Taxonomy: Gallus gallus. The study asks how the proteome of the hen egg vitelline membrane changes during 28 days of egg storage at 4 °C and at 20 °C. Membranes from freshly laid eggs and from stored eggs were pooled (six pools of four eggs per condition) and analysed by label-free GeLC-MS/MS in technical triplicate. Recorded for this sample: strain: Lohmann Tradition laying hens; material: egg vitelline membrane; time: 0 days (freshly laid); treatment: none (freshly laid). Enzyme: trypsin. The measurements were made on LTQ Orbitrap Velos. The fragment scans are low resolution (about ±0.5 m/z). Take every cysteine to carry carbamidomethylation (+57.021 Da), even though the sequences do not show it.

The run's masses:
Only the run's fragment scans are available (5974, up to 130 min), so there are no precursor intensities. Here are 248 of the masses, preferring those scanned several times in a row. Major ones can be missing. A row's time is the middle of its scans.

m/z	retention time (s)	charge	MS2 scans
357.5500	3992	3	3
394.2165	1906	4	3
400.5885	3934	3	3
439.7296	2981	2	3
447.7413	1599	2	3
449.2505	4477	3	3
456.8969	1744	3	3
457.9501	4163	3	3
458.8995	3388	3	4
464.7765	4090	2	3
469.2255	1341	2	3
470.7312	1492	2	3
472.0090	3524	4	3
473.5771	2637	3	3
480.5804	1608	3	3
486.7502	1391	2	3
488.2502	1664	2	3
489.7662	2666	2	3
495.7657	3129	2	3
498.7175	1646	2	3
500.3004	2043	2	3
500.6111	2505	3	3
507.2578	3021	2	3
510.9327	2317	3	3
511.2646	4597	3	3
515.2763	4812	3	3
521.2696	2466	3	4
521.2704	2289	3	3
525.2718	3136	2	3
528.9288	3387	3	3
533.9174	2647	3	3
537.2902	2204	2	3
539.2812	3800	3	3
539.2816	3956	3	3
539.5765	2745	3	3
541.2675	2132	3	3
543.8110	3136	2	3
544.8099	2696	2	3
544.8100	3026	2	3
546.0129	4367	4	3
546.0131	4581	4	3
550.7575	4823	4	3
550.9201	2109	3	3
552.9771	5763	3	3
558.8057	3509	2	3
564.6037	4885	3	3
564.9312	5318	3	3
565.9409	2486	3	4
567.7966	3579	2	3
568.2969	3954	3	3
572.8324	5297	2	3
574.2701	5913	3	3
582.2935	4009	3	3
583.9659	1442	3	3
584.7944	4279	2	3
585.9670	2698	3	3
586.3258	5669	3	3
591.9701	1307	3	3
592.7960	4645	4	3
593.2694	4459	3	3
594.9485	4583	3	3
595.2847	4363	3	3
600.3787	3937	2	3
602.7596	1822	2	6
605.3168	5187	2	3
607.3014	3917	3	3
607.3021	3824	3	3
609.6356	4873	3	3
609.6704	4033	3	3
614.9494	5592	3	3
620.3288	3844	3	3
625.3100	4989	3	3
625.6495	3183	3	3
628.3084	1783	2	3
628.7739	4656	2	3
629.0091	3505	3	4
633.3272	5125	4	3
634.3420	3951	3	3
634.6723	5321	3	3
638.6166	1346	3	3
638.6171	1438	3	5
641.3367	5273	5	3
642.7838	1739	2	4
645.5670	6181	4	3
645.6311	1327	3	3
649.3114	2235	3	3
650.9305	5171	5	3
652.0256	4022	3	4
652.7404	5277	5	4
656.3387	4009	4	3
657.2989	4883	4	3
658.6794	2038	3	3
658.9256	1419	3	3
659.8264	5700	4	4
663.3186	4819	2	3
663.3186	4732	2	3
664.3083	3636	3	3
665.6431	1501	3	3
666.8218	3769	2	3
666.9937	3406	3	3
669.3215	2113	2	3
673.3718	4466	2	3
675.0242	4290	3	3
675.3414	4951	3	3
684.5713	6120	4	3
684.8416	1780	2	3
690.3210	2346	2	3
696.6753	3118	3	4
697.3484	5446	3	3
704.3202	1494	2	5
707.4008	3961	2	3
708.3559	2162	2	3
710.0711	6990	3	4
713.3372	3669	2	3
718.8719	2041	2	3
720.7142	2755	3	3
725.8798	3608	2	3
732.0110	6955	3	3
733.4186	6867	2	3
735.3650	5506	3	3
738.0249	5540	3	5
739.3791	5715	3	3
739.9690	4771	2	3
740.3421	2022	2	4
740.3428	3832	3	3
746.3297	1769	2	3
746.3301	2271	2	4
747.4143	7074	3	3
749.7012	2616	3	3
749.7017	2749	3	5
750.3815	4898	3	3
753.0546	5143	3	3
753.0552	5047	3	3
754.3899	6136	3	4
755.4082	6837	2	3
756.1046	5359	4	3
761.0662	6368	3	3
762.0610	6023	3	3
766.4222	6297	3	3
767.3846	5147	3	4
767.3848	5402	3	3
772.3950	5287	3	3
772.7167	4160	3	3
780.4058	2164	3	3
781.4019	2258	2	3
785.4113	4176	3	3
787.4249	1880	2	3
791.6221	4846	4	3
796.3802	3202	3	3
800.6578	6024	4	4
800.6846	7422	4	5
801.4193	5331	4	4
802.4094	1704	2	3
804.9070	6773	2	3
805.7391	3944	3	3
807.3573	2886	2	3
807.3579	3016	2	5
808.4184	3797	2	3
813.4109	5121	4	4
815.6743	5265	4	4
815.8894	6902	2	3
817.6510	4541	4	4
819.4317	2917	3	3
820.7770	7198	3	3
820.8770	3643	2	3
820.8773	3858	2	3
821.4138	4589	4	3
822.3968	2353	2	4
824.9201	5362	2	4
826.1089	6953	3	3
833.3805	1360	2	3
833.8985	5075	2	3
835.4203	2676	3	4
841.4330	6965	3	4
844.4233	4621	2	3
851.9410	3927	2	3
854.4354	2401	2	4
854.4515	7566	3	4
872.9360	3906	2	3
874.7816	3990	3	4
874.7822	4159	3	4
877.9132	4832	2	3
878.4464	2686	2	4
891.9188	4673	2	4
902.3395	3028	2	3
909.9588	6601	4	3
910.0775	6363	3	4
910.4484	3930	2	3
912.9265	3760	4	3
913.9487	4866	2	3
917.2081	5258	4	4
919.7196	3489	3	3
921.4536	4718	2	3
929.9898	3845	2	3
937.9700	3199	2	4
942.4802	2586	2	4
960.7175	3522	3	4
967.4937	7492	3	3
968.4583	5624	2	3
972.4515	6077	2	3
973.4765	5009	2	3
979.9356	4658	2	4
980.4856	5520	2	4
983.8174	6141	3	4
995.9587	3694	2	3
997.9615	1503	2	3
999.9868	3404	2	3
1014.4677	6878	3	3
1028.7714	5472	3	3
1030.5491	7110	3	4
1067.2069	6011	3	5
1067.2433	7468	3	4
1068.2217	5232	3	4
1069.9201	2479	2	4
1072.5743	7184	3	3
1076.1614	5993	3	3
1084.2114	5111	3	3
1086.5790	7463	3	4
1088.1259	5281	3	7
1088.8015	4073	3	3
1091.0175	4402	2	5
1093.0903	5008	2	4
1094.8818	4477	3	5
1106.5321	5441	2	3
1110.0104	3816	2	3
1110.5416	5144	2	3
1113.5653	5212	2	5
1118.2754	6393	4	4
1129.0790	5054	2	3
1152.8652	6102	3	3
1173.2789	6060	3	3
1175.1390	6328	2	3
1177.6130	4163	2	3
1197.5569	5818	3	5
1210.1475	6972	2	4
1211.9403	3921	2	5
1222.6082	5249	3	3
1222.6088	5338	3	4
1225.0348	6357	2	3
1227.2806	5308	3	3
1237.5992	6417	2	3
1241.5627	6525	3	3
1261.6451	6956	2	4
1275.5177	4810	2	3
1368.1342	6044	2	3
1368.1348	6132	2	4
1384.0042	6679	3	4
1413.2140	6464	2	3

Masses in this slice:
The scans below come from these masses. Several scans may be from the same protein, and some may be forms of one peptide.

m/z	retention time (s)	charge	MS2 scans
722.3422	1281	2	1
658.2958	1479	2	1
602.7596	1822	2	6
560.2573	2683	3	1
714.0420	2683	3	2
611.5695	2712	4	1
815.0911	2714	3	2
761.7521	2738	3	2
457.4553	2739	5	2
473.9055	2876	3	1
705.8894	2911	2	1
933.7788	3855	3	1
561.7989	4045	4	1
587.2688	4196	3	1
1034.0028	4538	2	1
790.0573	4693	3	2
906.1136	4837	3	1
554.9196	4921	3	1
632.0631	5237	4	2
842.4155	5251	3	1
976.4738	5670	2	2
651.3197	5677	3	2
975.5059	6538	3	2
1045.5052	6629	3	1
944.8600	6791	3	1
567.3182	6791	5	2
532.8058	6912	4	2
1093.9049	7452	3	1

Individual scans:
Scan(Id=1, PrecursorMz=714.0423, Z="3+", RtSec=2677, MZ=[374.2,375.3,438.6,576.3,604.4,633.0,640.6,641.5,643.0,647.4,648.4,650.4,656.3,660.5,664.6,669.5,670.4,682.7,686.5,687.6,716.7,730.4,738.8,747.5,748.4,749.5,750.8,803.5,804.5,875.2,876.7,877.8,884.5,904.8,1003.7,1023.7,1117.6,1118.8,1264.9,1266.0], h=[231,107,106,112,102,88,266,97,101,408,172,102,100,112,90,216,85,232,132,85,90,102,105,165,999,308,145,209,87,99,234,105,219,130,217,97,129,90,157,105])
Best hit: LYRAGLETVNFKTASDQAR
Match probability: 99%
Competing matches: none in contention
Peak annotations: 374.2 is y3, 576.3 is y5, 633.0 is b11 2+, 647.4 is y6, 648.4 is y6 isotope, 656.3 is b18 3+ or b6-H2O, 669.5 is y12 2+, 730.4 is y7-H2O, 747.5 is b13 2+, 748.4 is y7, 749.5 is y7 isotope, 803.5 is b7, 804.5 is b7 isotope, 875.2 is b16-H2O 2+, 876.7 is y8, 877.8 is y8 isotope, 1003.7 is b9, 1023.7 is y9, 1117.6 is b10, 1118.8 is b10 isotope, 1264.9 is b11, 1266.0 is b11 isotope

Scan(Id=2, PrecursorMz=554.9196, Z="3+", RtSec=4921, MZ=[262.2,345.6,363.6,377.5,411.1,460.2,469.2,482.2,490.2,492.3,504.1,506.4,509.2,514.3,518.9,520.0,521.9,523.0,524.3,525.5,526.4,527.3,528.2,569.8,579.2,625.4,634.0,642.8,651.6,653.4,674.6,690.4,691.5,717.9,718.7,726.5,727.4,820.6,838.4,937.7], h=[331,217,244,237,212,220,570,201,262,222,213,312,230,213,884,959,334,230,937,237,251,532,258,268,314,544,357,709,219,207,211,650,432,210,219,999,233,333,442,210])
Best hit: CSLEGGSFVTTFDSR
Match probability: 99%
Competing matches: none in contention
Peak annotations: 262.2 is y2, 377.5 is y3, 469.2 is b9 2+, 490.2 is b4, 520.0 is b10 2+, 524.3 is y4, 525.5 is y4 isotope, 625.4 is y5, 726.5 is y6, 727.4 is y6 isotope, 838.4 is b8, 937.7 is b9

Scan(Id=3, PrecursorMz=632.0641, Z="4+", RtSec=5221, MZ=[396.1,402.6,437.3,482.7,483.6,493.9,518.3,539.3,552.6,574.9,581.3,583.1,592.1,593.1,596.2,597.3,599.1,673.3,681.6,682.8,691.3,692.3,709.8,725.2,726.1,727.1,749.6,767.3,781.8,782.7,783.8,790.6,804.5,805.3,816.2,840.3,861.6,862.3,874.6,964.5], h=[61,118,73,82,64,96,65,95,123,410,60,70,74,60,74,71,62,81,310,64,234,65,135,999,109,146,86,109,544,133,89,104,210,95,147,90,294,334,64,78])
Best hit: M(ox)DDPSEICLSEEISIPAIPHKK
Match probability: 90%
Competing matches: none in contention
Peak annotations: 396.1 is y7 2+, 552.6 is y10 2+, 574.9 is y15 3+, 681.6 is y12 2+, 691.3 is b6, 692.3 is b6 isotope, 725.2 is y13 2+, 781.8 is y14 2+, 790.6 is y7, 804.5 is b7, 805.3 is b7 isotope, 861.6 is y15 2+, 964.5 is b8

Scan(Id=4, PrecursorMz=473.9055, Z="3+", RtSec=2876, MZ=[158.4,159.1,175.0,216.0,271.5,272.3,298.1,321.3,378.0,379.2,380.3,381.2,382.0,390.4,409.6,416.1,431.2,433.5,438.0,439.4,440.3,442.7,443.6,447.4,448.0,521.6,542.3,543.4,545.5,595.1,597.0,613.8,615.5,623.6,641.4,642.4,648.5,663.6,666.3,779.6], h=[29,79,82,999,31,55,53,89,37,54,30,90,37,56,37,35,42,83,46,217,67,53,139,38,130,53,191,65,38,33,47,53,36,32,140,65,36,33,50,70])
Best hit: HN(deam)PTNTIVYFGR
Match probability: 50%
Competing matches: HNPTN(deam)TIVYFGR (45%)
Peak annotations under the best match: 175.0 is y1, 321.3 is y5 2+, 378.0 is y6 2+, 379.2 is y3, 381.2 is b7-H2O 2+, 390.4 is b7 2+, 542.3 is y4, 543.4 is y4 isotope, 641.4 is y5, 642.4 is y5 isotope, 666.3 is b6

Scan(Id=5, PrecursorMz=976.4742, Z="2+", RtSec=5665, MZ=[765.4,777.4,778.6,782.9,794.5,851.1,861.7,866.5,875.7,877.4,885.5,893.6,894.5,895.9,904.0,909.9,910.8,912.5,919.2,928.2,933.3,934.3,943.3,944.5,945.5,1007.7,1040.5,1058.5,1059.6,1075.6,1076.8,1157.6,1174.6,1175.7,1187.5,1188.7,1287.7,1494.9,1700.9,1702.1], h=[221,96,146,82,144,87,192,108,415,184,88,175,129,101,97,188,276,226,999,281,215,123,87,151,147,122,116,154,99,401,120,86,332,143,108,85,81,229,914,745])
Best hit: HNPTNTIVYFGRYWSP
Match probability: 99%
Competing matches: none in contention
Peak annotations: 765.4 is y6, 851.1 is y14 2+, 875.7 is b14 2+, 877.4 is b8, 912.5 is y7, 919.2 is b15 2+, 1040.5 is b9, 1075.6 is y8, 1157.6 is y9-NH3, 1174.6 is y9, 1175.7 is y9 isotope, 1187.5 is b10, 1287.7 is y10, 1700.9 is y14, 1702.1 is y14 isotope

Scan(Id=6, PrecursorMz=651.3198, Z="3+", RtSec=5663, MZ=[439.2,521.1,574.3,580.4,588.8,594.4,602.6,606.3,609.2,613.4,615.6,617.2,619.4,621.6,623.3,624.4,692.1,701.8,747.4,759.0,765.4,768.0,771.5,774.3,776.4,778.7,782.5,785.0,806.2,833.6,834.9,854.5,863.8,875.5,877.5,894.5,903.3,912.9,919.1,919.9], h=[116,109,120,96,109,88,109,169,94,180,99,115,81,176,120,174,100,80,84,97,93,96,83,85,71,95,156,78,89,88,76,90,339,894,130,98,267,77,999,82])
The same neutral mass as scan 5, in a different charge state and at about the same time. Recurring here: that scan's b8, b14 2+, b15 2+ and y6.
Best hit: HNPTNTIVYFGRYWSP
Match probability: 90%
Competing matches: none in contention
Peak annotations: 439.2 is b8 2+, 521.1 is b9 2+, 594.4 is b10 2+, 765.4 is y6, 782.5 is b13 2+, 875.5 is b14 2+, 877.5 is b8, 894.5 is y7-H2O, 919.1 is b15 2+

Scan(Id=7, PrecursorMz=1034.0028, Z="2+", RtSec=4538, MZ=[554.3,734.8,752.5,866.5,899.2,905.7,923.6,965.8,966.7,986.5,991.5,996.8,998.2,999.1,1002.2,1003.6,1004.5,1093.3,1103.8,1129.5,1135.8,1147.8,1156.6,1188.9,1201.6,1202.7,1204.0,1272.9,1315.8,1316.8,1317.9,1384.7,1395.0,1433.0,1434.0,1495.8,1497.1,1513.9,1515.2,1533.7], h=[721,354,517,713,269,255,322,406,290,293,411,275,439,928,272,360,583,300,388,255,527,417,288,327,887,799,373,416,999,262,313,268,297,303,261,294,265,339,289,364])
Best hit: GTVFETCHAVVNPTPFYK
Match probability: 99%
Competing matches: none in contention
Peak annotations: 554.3 is y4, 752.5 is y6, 866.5 is y7, 905.7 is y15 2+, 965.8 is y8, 966.7 is y8 isotope, 996.8 is y17-H2O 2+, 1003.6 is b9, 1135.8 is y10, 1201.6 is b11, 1202.7 is b11 isotope, 1272.9 is y11, 1315.8 is b12, 1316.8 is b12 isotope, 1384.7 is a13, 1433.0 is y12, 1434.0 is y12 isotope, 1495.8 is b14-H2O, 1513.9 is b14, 1533.7 is y13

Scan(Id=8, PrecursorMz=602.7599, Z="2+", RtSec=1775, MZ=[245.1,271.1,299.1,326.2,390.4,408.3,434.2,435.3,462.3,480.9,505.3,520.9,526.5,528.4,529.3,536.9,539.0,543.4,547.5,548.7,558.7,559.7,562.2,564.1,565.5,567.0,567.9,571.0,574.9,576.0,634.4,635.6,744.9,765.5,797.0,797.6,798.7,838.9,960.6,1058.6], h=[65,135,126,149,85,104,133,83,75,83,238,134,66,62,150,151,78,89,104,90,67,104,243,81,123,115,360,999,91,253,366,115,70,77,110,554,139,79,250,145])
Best hit: M(ox)PYYEACVR
Match probability: 99%
Competing matches: none in contention
Peak annotations: 245.1 is b2, 390.4 is b3-H2O or y6-H2O 2+, 408.3 is b3, 434.2 is y3, 480.9 is y7 2+, 505.3 is y4, 529.3 is y8 2+, 571.0 is b4, 634.4 is y5, 797.6 is y6, 798.7 is y6 isotope, 960.6 is y7

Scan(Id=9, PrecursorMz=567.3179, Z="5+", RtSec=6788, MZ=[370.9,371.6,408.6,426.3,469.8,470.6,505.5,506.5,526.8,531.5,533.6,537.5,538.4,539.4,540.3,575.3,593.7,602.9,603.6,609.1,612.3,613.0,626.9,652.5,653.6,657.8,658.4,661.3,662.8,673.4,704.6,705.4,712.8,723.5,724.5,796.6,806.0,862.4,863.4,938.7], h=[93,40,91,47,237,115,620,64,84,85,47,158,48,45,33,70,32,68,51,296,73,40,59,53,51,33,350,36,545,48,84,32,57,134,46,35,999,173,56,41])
Best hit: SVNIHLLFKELLSDITASKANYSLR
Match probability: 90%
Competing matches: none in contention
Peak annotations: 426.3 is y7 2+, 469.8 is y8 2+, 505.5 is y9 2+, 526.8 is b9 2+, 537.5 is b14 3+, 609.1 is b16 3+, 652.5 is y5, 704.6 is b12 2+ or y13-H2O 2+, 723.5 is y6, 724.5 is y6 isotope, 862.4 is b15 2+, 938.7 is y8

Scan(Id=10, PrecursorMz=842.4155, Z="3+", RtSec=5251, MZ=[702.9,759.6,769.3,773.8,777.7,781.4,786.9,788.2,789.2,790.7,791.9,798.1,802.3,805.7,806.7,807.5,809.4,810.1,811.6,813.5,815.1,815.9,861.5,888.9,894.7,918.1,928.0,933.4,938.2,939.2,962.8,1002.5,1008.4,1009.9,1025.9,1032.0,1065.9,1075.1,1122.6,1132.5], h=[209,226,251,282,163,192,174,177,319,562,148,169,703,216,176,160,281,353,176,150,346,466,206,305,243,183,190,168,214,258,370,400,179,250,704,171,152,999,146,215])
Same neutral mass as scan 3, in a different charge state and at about the same time. Shared peaks include scan 3's y7, y14 2+ and y15 2+.
Best hit: M(ox)DDPSEICLSEEISIPAIPHKK
Match probability: 90%
Competing matches: none in contention
Peak annotations: 781.4 is y14 2+, 790.7 is y7, 791.9 is y7 isotope, 861.5 is y15 2+, 918.1 is y16 2+, 1025.9 is y18 2+

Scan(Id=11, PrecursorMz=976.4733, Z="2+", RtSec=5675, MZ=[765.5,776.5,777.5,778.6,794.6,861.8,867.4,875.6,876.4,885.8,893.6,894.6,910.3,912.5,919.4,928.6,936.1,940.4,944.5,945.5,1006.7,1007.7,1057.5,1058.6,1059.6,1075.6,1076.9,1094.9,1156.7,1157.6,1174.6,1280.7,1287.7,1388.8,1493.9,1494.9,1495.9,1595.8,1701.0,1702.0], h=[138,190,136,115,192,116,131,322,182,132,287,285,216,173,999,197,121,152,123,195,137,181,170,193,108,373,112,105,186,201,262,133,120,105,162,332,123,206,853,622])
Same precursor as scan 5 and at about the same time. Recurring here: that scan's b14 2+, b15 2+, y6, y7, y8, y9, y10 and y14.
Best hit: HNPTNTIVYFGRYWSP
Match probability: 99%
Competing matches: none in contention
Peak annotations: 765.5 is y6, 875.6 is b14 2+, 912.5 is y7, 919.4 is b15 2+, 1057.5 is y8-H2O, 1058.6 is y8-NH3, 1059.6 is y8-NH3 isotope, 1075.6 is y8, 1157.6 is y9-NH3, 1174.6 is y9, 1287.7 is y10, 1388.8 is y11, 1701.0 is y14, 1702.0 is y14 isotope

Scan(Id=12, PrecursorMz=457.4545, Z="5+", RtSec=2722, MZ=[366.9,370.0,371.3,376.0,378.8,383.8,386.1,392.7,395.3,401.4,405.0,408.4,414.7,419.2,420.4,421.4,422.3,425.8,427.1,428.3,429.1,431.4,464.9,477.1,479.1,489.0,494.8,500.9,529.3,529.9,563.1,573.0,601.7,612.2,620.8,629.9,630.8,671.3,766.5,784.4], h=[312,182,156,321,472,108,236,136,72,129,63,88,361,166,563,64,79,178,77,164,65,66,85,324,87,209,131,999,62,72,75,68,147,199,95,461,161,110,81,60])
Best hit: ALHFDSIAGLGGSTQTKVQKPK
Match probability: 90%
Competing matches: none in contention
Peak annotations: 392.7 is b7 2+, 401.4 is y11 3+, 420.4 is y12 3+, 428.3 is b8 2+, 477.1 is y14 3+, 500.9 is y15 3+, 529.3 is y9 2+, 573.0 is y10 2+, 601.7 is y11 2+, 629.9 is y12 2+, 671.3 is b6, 784.4 is b7

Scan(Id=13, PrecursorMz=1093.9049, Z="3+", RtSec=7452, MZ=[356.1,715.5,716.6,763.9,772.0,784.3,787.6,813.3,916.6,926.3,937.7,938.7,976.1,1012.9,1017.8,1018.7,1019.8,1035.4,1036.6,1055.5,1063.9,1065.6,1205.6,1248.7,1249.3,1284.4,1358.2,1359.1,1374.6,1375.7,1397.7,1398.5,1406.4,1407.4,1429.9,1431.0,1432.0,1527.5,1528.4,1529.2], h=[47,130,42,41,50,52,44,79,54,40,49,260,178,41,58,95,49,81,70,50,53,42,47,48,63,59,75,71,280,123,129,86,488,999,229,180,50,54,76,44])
Best hit: ILELPFASGDLSM(ox)LVLLPDEVSDLERIEK and a sodium ion in place of a proton (+21.982 Da), position not fixed by the fragments
Match probability: 40%
Competing matches: none in contention
Peak annotations: 356.1 is b3, 715.5 is y12 2+, 772.0 is y13 2+, 784.3 is b7, 787.6 is y6, 1018.7 is y27 3+, 1065.6 is b10, 1284.4 is y23 2+, 1397.7 is y25-NH3 2+ or y25-H2O 2+, 1406.4 is y25 2+, 1429.9 is y12, 1431.0 is y12 isotope, 1527.5 is y27 2+

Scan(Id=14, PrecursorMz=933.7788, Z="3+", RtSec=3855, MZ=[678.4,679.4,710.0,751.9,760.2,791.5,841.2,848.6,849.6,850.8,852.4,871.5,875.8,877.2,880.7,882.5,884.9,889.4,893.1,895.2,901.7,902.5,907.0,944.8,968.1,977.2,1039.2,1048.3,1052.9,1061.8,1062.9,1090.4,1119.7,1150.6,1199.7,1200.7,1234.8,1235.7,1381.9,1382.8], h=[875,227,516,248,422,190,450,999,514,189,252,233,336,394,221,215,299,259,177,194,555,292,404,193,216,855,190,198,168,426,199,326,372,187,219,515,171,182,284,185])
Best hit: GNTEYQM(ox)EKALHFDSIAGLGGSTQTK
Match probability: 90%
Competing matches: none in contention
Peak annotations: 678.4 is y7, 679.4 is y7 isotope, 710.0 is b12 2+, 760.2 is y15 2+, 791.5 is y8, 841.2 is b14 2+, 848.6 is y9, 849.6 is y9 isotope, 852.4 is y17 2+, 877.2 is y24 3+, 1061.8 is b19 2+, 1090.4 is b20 2+, 1119.7 is y12, 1150.6 is b10-H2O, 1199.7 is y22 2+, 1234.8 is y13, 1381.9 is y14, 1382.8 is y14 isotope

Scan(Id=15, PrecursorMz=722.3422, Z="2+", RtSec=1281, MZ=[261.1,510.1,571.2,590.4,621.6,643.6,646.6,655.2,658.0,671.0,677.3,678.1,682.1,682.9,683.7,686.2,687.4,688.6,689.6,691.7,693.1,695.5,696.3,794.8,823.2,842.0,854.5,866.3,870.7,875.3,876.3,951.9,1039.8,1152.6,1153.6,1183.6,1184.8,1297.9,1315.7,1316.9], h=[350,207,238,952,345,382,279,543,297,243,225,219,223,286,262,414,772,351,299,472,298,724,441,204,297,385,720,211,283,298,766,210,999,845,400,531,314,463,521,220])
Best hit: KYISCSDSLENK
Match probability: 99%
Competing matches: none in contention
Peak annotations: 261.1 is y2, 590.4 is y5, 854.5 is b7, 1039.8 is y9, 1152.6 is y10, 1153.6 is y10 isotope, 1183.6 is b10, 1297.9 is b11, 1315.7 is y11, 1316.9 is y11 isotope

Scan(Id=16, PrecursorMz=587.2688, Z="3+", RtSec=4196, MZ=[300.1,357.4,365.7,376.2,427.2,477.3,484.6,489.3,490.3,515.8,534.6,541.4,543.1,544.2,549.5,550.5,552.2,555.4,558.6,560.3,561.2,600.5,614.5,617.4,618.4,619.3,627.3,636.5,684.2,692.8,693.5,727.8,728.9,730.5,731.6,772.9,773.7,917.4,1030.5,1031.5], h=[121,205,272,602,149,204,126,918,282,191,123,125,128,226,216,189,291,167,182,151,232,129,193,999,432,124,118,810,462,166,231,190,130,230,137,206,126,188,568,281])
Best hit: no confident match

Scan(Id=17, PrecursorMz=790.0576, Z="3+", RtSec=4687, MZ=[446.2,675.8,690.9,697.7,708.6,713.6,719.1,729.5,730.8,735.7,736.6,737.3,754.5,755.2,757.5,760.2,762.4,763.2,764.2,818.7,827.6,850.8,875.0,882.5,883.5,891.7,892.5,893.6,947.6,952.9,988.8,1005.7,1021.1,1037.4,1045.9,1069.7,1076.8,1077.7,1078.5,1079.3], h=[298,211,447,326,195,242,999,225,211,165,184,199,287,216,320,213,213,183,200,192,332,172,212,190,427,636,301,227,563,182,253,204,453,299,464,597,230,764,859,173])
Best hit: TINFEKLTEWTNPNTM(ox)EKR
Match probability: 90%
Competing matches: none in contention
Peak annotations: 719.1 is y17 3+, 730.8 is b12-H2O 2+, 818.7 is y13 2+ or a7, 882.5 is y14 2+, 891.7 is y7, 1005.7 is y8, 1076.8 is b9, 1077.7 is y17 2+

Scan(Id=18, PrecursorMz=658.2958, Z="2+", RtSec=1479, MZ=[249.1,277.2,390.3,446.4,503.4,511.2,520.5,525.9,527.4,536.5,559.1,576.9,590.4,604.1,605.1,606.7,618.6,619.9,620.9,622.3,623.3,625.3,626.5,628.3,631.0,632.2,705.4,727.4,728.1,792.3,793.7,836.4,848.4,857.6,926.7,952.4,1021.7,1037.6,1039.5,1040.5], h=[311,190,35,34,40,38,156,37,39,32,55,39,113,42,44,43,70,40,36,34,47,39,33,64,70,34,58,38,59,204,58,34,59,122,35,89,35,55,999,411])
Best hit: YISCSDSLENK
Match probability: 99%
Competing matches: none in contention
Peak annotations: 249.1 is a2, 277.2 is b2, 390.3 is y3, 503.4 is y4, 520.5 is y9 2+, 576.9 is y10 2+, 590.4 is y5, 705.4 is y6, 792.3 is y7, 952.4 is y8, 1037.6 is b9-H2O, 1039.5 is y9, 1040.5 is y9 isotope

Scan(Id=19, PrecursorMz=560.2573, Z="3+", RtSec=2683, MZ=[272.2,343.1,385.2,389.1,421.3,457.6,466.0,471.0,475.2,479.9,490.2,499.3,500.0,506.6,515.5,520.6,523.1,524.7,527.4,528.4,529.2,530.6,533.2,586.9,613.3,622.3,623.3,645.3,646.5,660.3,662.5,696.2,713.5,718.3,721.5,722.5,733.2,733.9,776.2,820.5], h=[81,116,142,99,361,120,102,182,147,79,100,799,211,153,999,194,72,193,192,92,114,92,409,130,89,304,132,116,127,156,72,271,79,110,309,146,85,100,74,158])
Best hit: QCAM(ox)SHQVVFNWR
Match probability: 99%
Competing matches: none in contention
Peak annotations: 272.2 is b2-NH3, 343.1 is b3-NH3 or y2-H2O, 421.3 is b7-H2O 2+, 471.0 is b8-H2O 2+, 475.2 is y3, 479.9 is b8 2+, 490.2 is b4-NH3, 529.2 is b9 2+, 586.9 is y9 2+, 622.3 is y4, 623.3 is y4 isotope, 696.2 is y11 2+, 721.5 is y5, 722.5 is y5 isotope, 776.2 is y12 2+, 820.5 is y6

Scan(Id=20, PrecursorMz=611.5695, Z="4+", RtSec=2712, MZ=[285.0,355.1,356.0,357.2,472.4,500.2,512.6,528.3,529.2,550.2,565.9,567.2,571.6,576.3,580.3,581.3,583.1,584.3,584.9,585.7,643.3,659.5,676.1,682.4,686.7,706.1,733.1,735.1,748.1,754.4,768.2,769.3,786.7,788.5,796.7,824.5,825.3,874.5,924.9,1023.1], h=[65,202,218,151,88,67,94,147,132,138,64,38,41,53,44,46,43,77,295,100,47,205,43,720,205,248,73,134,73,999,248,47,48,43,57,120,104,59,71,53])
Best hit: SPGSAPVTVIYSNDKRPSDIPSR
Match probability: 99%
Competing matches: none in contention
Peak annotations: 472.4 is y4, 512.6 is y13 3+, 550.2 is y14 3+, 580.3 is b12 2+, 583.1 is y15 3+, 682.4 is y18 3+, 686.7 is y12 2+, 706.1 is y19 3+, 735.1 is y20 3+, 768.2 is y13 2+, 824.5 is y14 2+

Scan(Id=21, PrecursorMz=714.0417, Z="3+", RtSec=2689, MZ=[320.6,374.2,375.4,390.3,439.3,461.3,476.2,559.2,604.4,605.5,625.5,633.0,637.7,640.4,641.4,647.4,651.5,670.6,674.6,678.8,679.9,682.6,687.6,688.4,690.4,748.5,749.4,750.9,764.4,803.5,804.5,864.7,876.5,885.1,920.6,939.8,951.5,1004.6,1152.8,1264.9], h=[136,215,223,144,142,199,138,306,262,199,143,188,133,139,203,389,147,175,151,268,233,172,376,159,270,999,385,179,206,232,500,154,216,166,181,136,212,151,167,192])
The same precursor as scan 1 and at about the same time. The peaks in common include that scan's b7, b11 2+, y3, y6, y7 and y8.
Best hit: LYRAGLETVNFKTASDQAR
Match probability: 90%
Competing matches: none in contention
Peak annotations: 374.2 is y3, 559.2 is b10 2+, 633.0 is b11 2+, 647.4 is y6, 674.6 is b6, 748.5 is y7, 749.4 is y7 isotope, 803.5 is b7, 876.5 is y8

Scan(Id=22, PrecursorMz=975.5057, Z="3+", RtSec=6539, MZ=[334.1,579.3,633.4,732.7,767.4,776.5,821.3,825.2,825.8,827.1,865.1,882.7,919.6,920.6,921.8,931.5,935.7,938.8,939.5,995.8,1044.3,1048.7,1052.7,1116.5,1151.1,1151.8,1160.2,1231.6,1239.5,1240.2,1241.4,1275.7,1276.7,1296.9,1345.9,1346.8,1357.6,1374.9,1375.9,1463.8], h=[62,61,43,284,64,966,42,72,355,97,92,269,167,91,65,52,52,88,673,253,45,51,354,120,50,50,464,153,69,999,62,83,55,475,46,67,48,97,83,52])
Best hit: YAVICSQLLNLVSPTCSVPKDGFVTR
Match probability: 99%
Competing matches: none in contention
Peak annotations: 334.1 is b3, 633.4 is y11 2+, 732.7 is y13 2+, 825.8 is y15 2+, 919.6 is y8, 920.6 is y8 isotope, 935.7 is b8, 938.8 is y17 2+, 995.8 is y18 2+, 1048.7 is b9, 1116.5 is y20 2+ or b20 2+, 1239.5 is y22 2+, 1275.7 is b11 or b23 2+, 1345.9 is y24 2+, 1346.8 is a12, 1374.9 is b12, 1463.8 is y13

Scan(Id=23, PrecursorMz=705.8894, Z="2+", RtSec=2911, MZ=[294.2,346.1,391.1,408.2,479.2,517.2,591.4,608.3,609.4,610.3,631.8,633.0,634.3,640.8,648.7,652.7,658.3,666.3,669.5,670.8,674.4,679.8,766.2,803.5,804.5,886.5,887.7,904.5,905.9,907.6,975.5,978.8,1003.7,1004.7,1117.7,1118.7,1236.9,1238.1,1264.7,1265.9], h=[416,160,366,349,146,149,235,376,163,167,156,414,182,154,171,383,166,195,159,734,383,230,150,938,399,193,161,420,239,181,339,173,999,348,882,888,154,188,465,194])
Against scan 21, this peptide measures about 729.34 Da lighter. The peaks in common include that scan's b6, b7 and b11 2+.
Best hit: LYRAGLETVNFK
Match probability: 99%
Competing matches: none in contention
Peak annotations: 294.2 is y2, 408.2 is y3, 591.4 is y5-NH3, 608.3 is y5, 609.4 is y5 isotope, 633.0 is b11 2+, 674.4 is b6, 803.5 is b7, 804.5 is b7 isotope, 886.5 is b8-H2O, 904.5 is b8, 907.6 is y8, 978.8 is y9, 1003.7 is b9, 1004.7 is b9 isotope, 1117.7 is b10, 1264.7 is b11, 1265.9 is b11 isotope

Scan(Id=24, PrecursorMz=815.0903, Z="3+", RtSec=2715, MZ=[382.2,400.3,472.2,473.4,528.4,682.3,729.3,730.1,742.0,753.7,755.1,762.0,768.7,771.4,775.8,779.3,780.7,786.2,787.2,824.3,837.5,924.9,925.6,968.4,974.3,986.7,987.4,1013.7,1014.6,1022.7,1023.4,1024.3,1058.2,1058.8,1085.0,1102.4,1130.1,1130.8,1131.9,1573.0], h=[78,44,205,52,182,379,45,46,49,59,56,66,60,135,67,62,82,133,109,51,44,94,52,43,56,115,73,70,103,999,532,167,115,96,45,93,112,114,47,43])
The same neutral mass as scan 20, at another charge and at about the same time. Shared peaks include scan 20's y4, y14 2+ and y18 3+.
Best hit: SPGSAPVTVIYSNDKRPSDIPSR
Match probability: 90%
Competing matches: none in contention
Peak annotations: 382.2 is b5-H2O, 400.3 is b5, 472.2 is y4, 682.3 is y18 3+, 771.4 is y7, 786.2 is y22 3+, 824.3 is y14 2+, 924.9 is y16 2+, 974.3 is y17 2+, 986.7 is b19 2+, 1013.7 is y18-H2O 2+, 1022.7 is y18 2+, 1058.2 is y19 2+, 1130.1 is y21 2+

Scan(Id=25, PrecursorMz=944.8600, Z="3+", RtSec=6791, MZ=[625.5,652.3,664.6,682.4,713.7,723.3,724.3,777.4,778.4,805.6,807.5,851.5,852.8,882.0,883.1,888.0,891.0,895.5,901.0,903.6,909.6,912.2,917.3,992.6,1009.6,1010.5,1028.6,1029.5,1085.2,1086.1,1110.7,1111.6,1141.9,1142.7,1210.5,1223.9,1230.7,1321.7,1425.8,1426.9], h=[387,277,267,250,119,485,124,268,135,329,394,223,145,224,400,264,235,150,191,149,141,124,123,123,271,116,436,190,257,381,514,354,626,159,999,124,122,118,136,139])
Best hit: SVNIHLLFKELLSDITASKANYSLR
Match probability: 99%
Competing matches: none in contention
Peak annotations: 652.3 is y5, 664.6 is b6, 713.7 is y13 2+, 723.3 is y6, 724.3 is y6 isotope, 777.4 is b7, 778.4 is b7 isotope, 805.6 is b14 2+, 807.5 is y21 3+, 851.5 is y7, 883.1 is y23 3+, 891.0 is y16 2+, 903.6 is b16-H2O 2+, 992.6 is y9-NH3, 1009.6 is y9, 1010.5 is y9 isotope, 1028.6 is y18 2+, 1085.2 is y19 2+, 1110.7 is y10, 1111.6 is y10 isotope, 1141.9 is y20 2+, 1210.5 is y21 2+, 1425.8 is y13, 1426.9 is y13 isotope

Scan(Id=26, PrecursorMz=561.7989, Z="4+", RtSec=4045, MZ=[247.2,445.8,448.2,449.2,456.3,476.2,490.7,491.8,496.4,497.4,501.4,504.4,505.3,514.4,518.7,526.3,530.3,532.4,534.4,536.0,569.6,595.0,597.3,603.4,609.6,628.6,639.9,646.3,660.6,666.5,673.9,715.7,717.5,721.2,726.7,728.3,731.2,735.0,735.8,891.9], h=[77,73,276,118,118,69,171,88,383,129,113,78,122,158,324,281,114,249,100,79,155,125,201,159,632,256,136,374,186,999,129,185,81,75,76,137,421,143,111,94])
Best hit: DKIVISQNELLTDDDELKR
Match probability: 99%
Competing matches: none in contention
Peak annotations: 445.8 is y7 2+, 456.3 is b4, 496.4 is y8 2+, 505.3 is b9-H2O 2+, 514.4 is b9 2+, 597.3 is y15 3+, 609.6 is y10 2+, 660.6 is y5, 673.9 is y11 2+, 731.2 is y12 2+

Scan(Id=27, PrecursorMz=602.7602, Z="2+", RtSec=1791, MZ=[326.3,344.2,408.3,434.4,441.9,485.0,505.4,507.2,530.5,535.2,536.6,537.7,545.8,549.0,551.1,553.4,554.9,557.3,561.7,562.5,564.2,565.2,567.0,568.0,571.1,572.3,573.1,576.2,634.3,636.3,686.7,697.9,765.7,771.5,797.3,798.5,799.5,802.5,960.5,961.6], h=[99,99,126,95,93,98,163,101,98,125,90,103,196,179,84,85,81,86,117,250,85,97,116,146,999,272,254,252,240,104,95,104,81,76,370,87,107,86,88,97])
Same precursor as scan 8 and at about the same time. Shared peaks include that scan's b3, b4, y3, y4, y5, y6 and y7.
Best hit: M(ox)PYYEACVR
Match probability: 99%
Competing matches: none in contention
Peak annotations: 408.3 is b3, 434.4 is y3, 505.4 is y4, 571.1 is b4, 634.3 is y5, 771.5 is b6, 797.3 is y6, 798.5 is y6 isotope, 960.5 is y7

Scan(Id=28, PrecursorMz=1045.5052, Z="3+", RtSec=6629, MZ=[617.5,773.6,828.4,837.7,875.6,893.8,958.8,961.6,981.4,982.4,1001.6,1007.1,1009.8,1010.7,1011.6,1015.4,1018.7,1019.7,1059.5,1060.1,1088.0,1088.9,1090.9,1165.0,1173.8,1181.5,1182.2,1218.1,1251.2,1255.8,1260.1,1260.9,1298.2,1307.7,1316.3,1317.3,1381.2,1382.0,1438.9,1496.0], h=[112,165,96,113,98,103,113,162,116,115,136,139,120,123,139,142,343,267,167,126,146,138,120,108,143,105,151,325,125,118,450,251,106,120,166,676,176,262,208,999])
Best hit: ISQAVHGAFMELSEDGIEMAGSTGVIEDIK
Match probability: 60%
Competing matches: none in contention
Peak annotations: 617.5 is y5, 773.6 is y7, 893.8 is b17 2+, 961.6 is y9, 1001.6 is y10-NH3, 1018.7 is y10, 1019.7 is y10 isotope, 1059.5 is b20 2+, 1088.0 is b21 2+, 1181.5 is b23 2+, 1260.1 is b25 2+, 1316.3 is b26 2+

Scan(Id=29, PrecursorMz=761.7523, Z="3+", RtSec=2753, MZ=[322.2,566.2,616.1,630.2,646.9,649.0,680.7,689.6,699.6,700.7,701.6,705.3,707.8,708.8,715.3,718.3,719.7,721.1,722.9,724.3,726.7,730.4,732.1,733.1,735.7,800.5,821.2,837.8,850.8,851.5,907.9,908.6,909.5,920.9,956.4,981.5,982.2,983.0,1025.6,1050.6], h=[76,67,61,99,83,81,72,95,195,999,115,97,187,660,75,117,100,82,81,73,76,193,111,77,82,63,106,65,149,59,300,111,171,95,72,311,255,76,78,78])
Best hit: ALHFDSIAGLGGSTQTKVQKPK
Match probability: 90%
Competing matches: none in contention
Peak annotations: 322.2 is b3, 566.2 is b5-H2O, 630.2 is y12 2+, 700.7 is y20 3+, 715.3 is y14 2+, 850.8 is y17 2+, 907.9 is y18 2+, 981.5 is y19 2+, 1025.6 is b10

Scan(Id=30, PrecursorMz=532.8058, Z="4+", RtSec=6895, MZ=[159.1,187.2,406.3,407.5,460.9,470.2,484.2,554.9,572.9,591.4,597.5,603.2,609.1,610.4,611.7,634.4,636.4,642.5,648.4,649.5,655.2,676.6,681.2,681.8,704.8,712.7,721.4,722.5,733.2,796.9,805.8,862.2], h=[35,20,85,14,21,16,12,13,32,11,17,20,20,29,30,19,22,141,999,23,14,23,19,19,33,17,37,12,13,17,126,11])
Against scan 25, this peptide measures about 704.36 Da lighter. Recurring here: scan 25's b14 2+. Moved by the same mass, divided by the ion's charge: that scan's y10 to 406.3 (y4 here), y13 to 721.4 (y7 here), y18 2+ to 676.6 (y12 2+ here).
Best hit: SVNIHLLFKELLSDITASK
Match probability: 99%
Competing matches: none in contention
Peak annotations: 159.1 is a2, 406.3 is y4, 609.1 is b16 3+, 610.4 is y16 3+, 636.4 is a6, 642.5 is y17-H2O 3+ or y17-NH3 3+, 676.6 is y12 2+, 704.8 is b12 2+, 721.4 is y7, 722.5 is y7 isotope, 805.8 is b14 2+

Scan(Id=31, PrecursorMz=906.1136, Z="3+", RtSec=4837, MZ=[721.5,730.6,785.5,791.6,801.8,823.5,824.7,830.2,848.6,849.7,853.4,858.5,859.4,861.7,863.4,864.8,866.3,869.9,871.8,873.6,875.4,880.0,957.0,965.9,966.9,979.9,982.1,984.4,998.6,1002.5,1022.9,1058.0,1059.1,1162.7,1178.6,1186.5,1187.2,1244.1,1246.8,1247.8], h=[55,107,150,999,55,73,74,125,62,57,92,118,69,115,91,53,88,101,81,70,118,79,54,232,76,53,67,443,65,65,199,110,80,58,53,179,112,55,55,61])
Best hit: ETDPCALSQLNKISAETHCSILTK
Match probability: 90%
Competing matches: none in contention
Peak annotations: 721.5 is y6, 791.6 is y21 3+, 858.5 is y7, 859.4 is y7 isotope, 863.4 is y23 3+, 965.9 is y17 2+, 984.4 is b9-H2O, 998.6 is b18 2+, 1002.5 is b9, 1058.0 is y19 2+, 1178.6 is b21 2+, 1186.5 is y21 2+

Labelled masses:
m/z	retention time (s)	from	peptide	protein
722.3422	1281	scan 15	KYISCSDSLENK	MUC6
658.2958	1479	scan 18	YISCSDSLENK	MUC6
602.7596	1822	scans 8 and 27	M(ox)PYYEACVR	MUC6
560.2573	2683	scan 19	QCAM(ox)SHQVVFNWR	MUC6
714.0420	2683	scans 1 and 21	LYRAGLETVNFKTASDQAR	OVALX
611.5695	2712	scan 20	SPGSAPVTVIYSNDKRPSDIPSR	Ig-like domain-containing protein (A0A8V0ZZD4)
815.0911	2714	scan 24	SPGSAPVTVIYSNDKRPSDIPSR	Ig-like domain-containing protein (A0A8V0ZZD4)
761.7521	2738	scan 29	ALHFDSIAGLGGSTQTKVQKPK	OVALX
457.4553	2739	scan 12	ALHFDSIAGLGGSTQTKVQKPK	OVALX
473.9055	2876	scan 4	HN(deam)PTNTIVYFGR (site uncertain)	OVALX
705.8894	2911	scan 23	LYRAGLETVNFK	OVALX
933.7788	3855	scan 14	GNTEYQM(ox)EKALHFDSIAGLGGSTQTK	OVALX
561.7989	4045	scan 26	DKIVISQNELLTDDDELKR	MUC6
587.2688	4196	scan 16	unlabelled	-
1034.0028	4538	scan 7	GTVFETCHAVVNPTPFYK	MUC6
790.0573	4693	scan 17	TINFEKLTEWTNPNTM(ox)EKR	OVALX
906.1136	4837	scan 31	ETDPCALSQLNKISAETHCSILTK	MUC6
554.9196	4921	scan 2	CSLEGGSFVTTFDSR	MUC6
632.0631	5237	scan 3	M(ox)DDPSEICLSEEISIPAIPHKK	MUC6
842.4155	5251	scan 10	M(ox)DDPSEICLSEEISIPAIPHKK	MUC6
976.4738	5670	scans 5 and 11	HNPTNTIVYFGRYWSP	OVALX
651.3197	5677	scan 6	HNPTNTIVYFGRYWSP	OVALX
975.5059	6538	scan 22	YAVICSQLLNLVSPTCSVPKDGFVTR	MUC6
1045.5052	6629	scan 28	ISQAVHGAFMELSEDGIEMAGSTGVIEDIK (uncertain)	OVALX, if the peptide is right
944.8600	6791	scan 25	SVNIHLLFKELLSDITASKANYSLR	OVALX
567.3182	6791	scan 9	SVNIHLLFKELLSDITASKANYSLR	OVALX
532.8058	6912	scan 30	SVNIHLLFKELLSDITASK	OVALX
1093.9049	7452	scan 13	ILELPFASGDLSM(ox)LVLLPDEVSDLERIEK with a sodium ion in place of a proton (+21.982 Da); the site is not settled (only a guess)	OVALX, if the peptide is right

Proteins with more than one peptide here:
- Scans 1, 4, 5, 6, 9, 11, 12, 14, 17, 21, 23, 25, 29 and 30: 9 peptides of Ovalbumin-related protein X (SERPINB14C) (OVALX, A0A8V0YAS0). These scans cover residues 102-132, 136-160, 184-202, 318-336 and 432-447 of its 447 residues. Scans 13 and 28 may belong here too.
- Scans 2, 3, 7, 8, 10, 15, 18, 19, 22, 26, 27 and 31: 10 peptides of Mucin-6 (MUC6, F1NBL0). These scans cover residues 161-208, 235-247, 352-366, 416-434, 529-552, 554-571, 724-735 and 1034-1042 of its 1185 residues.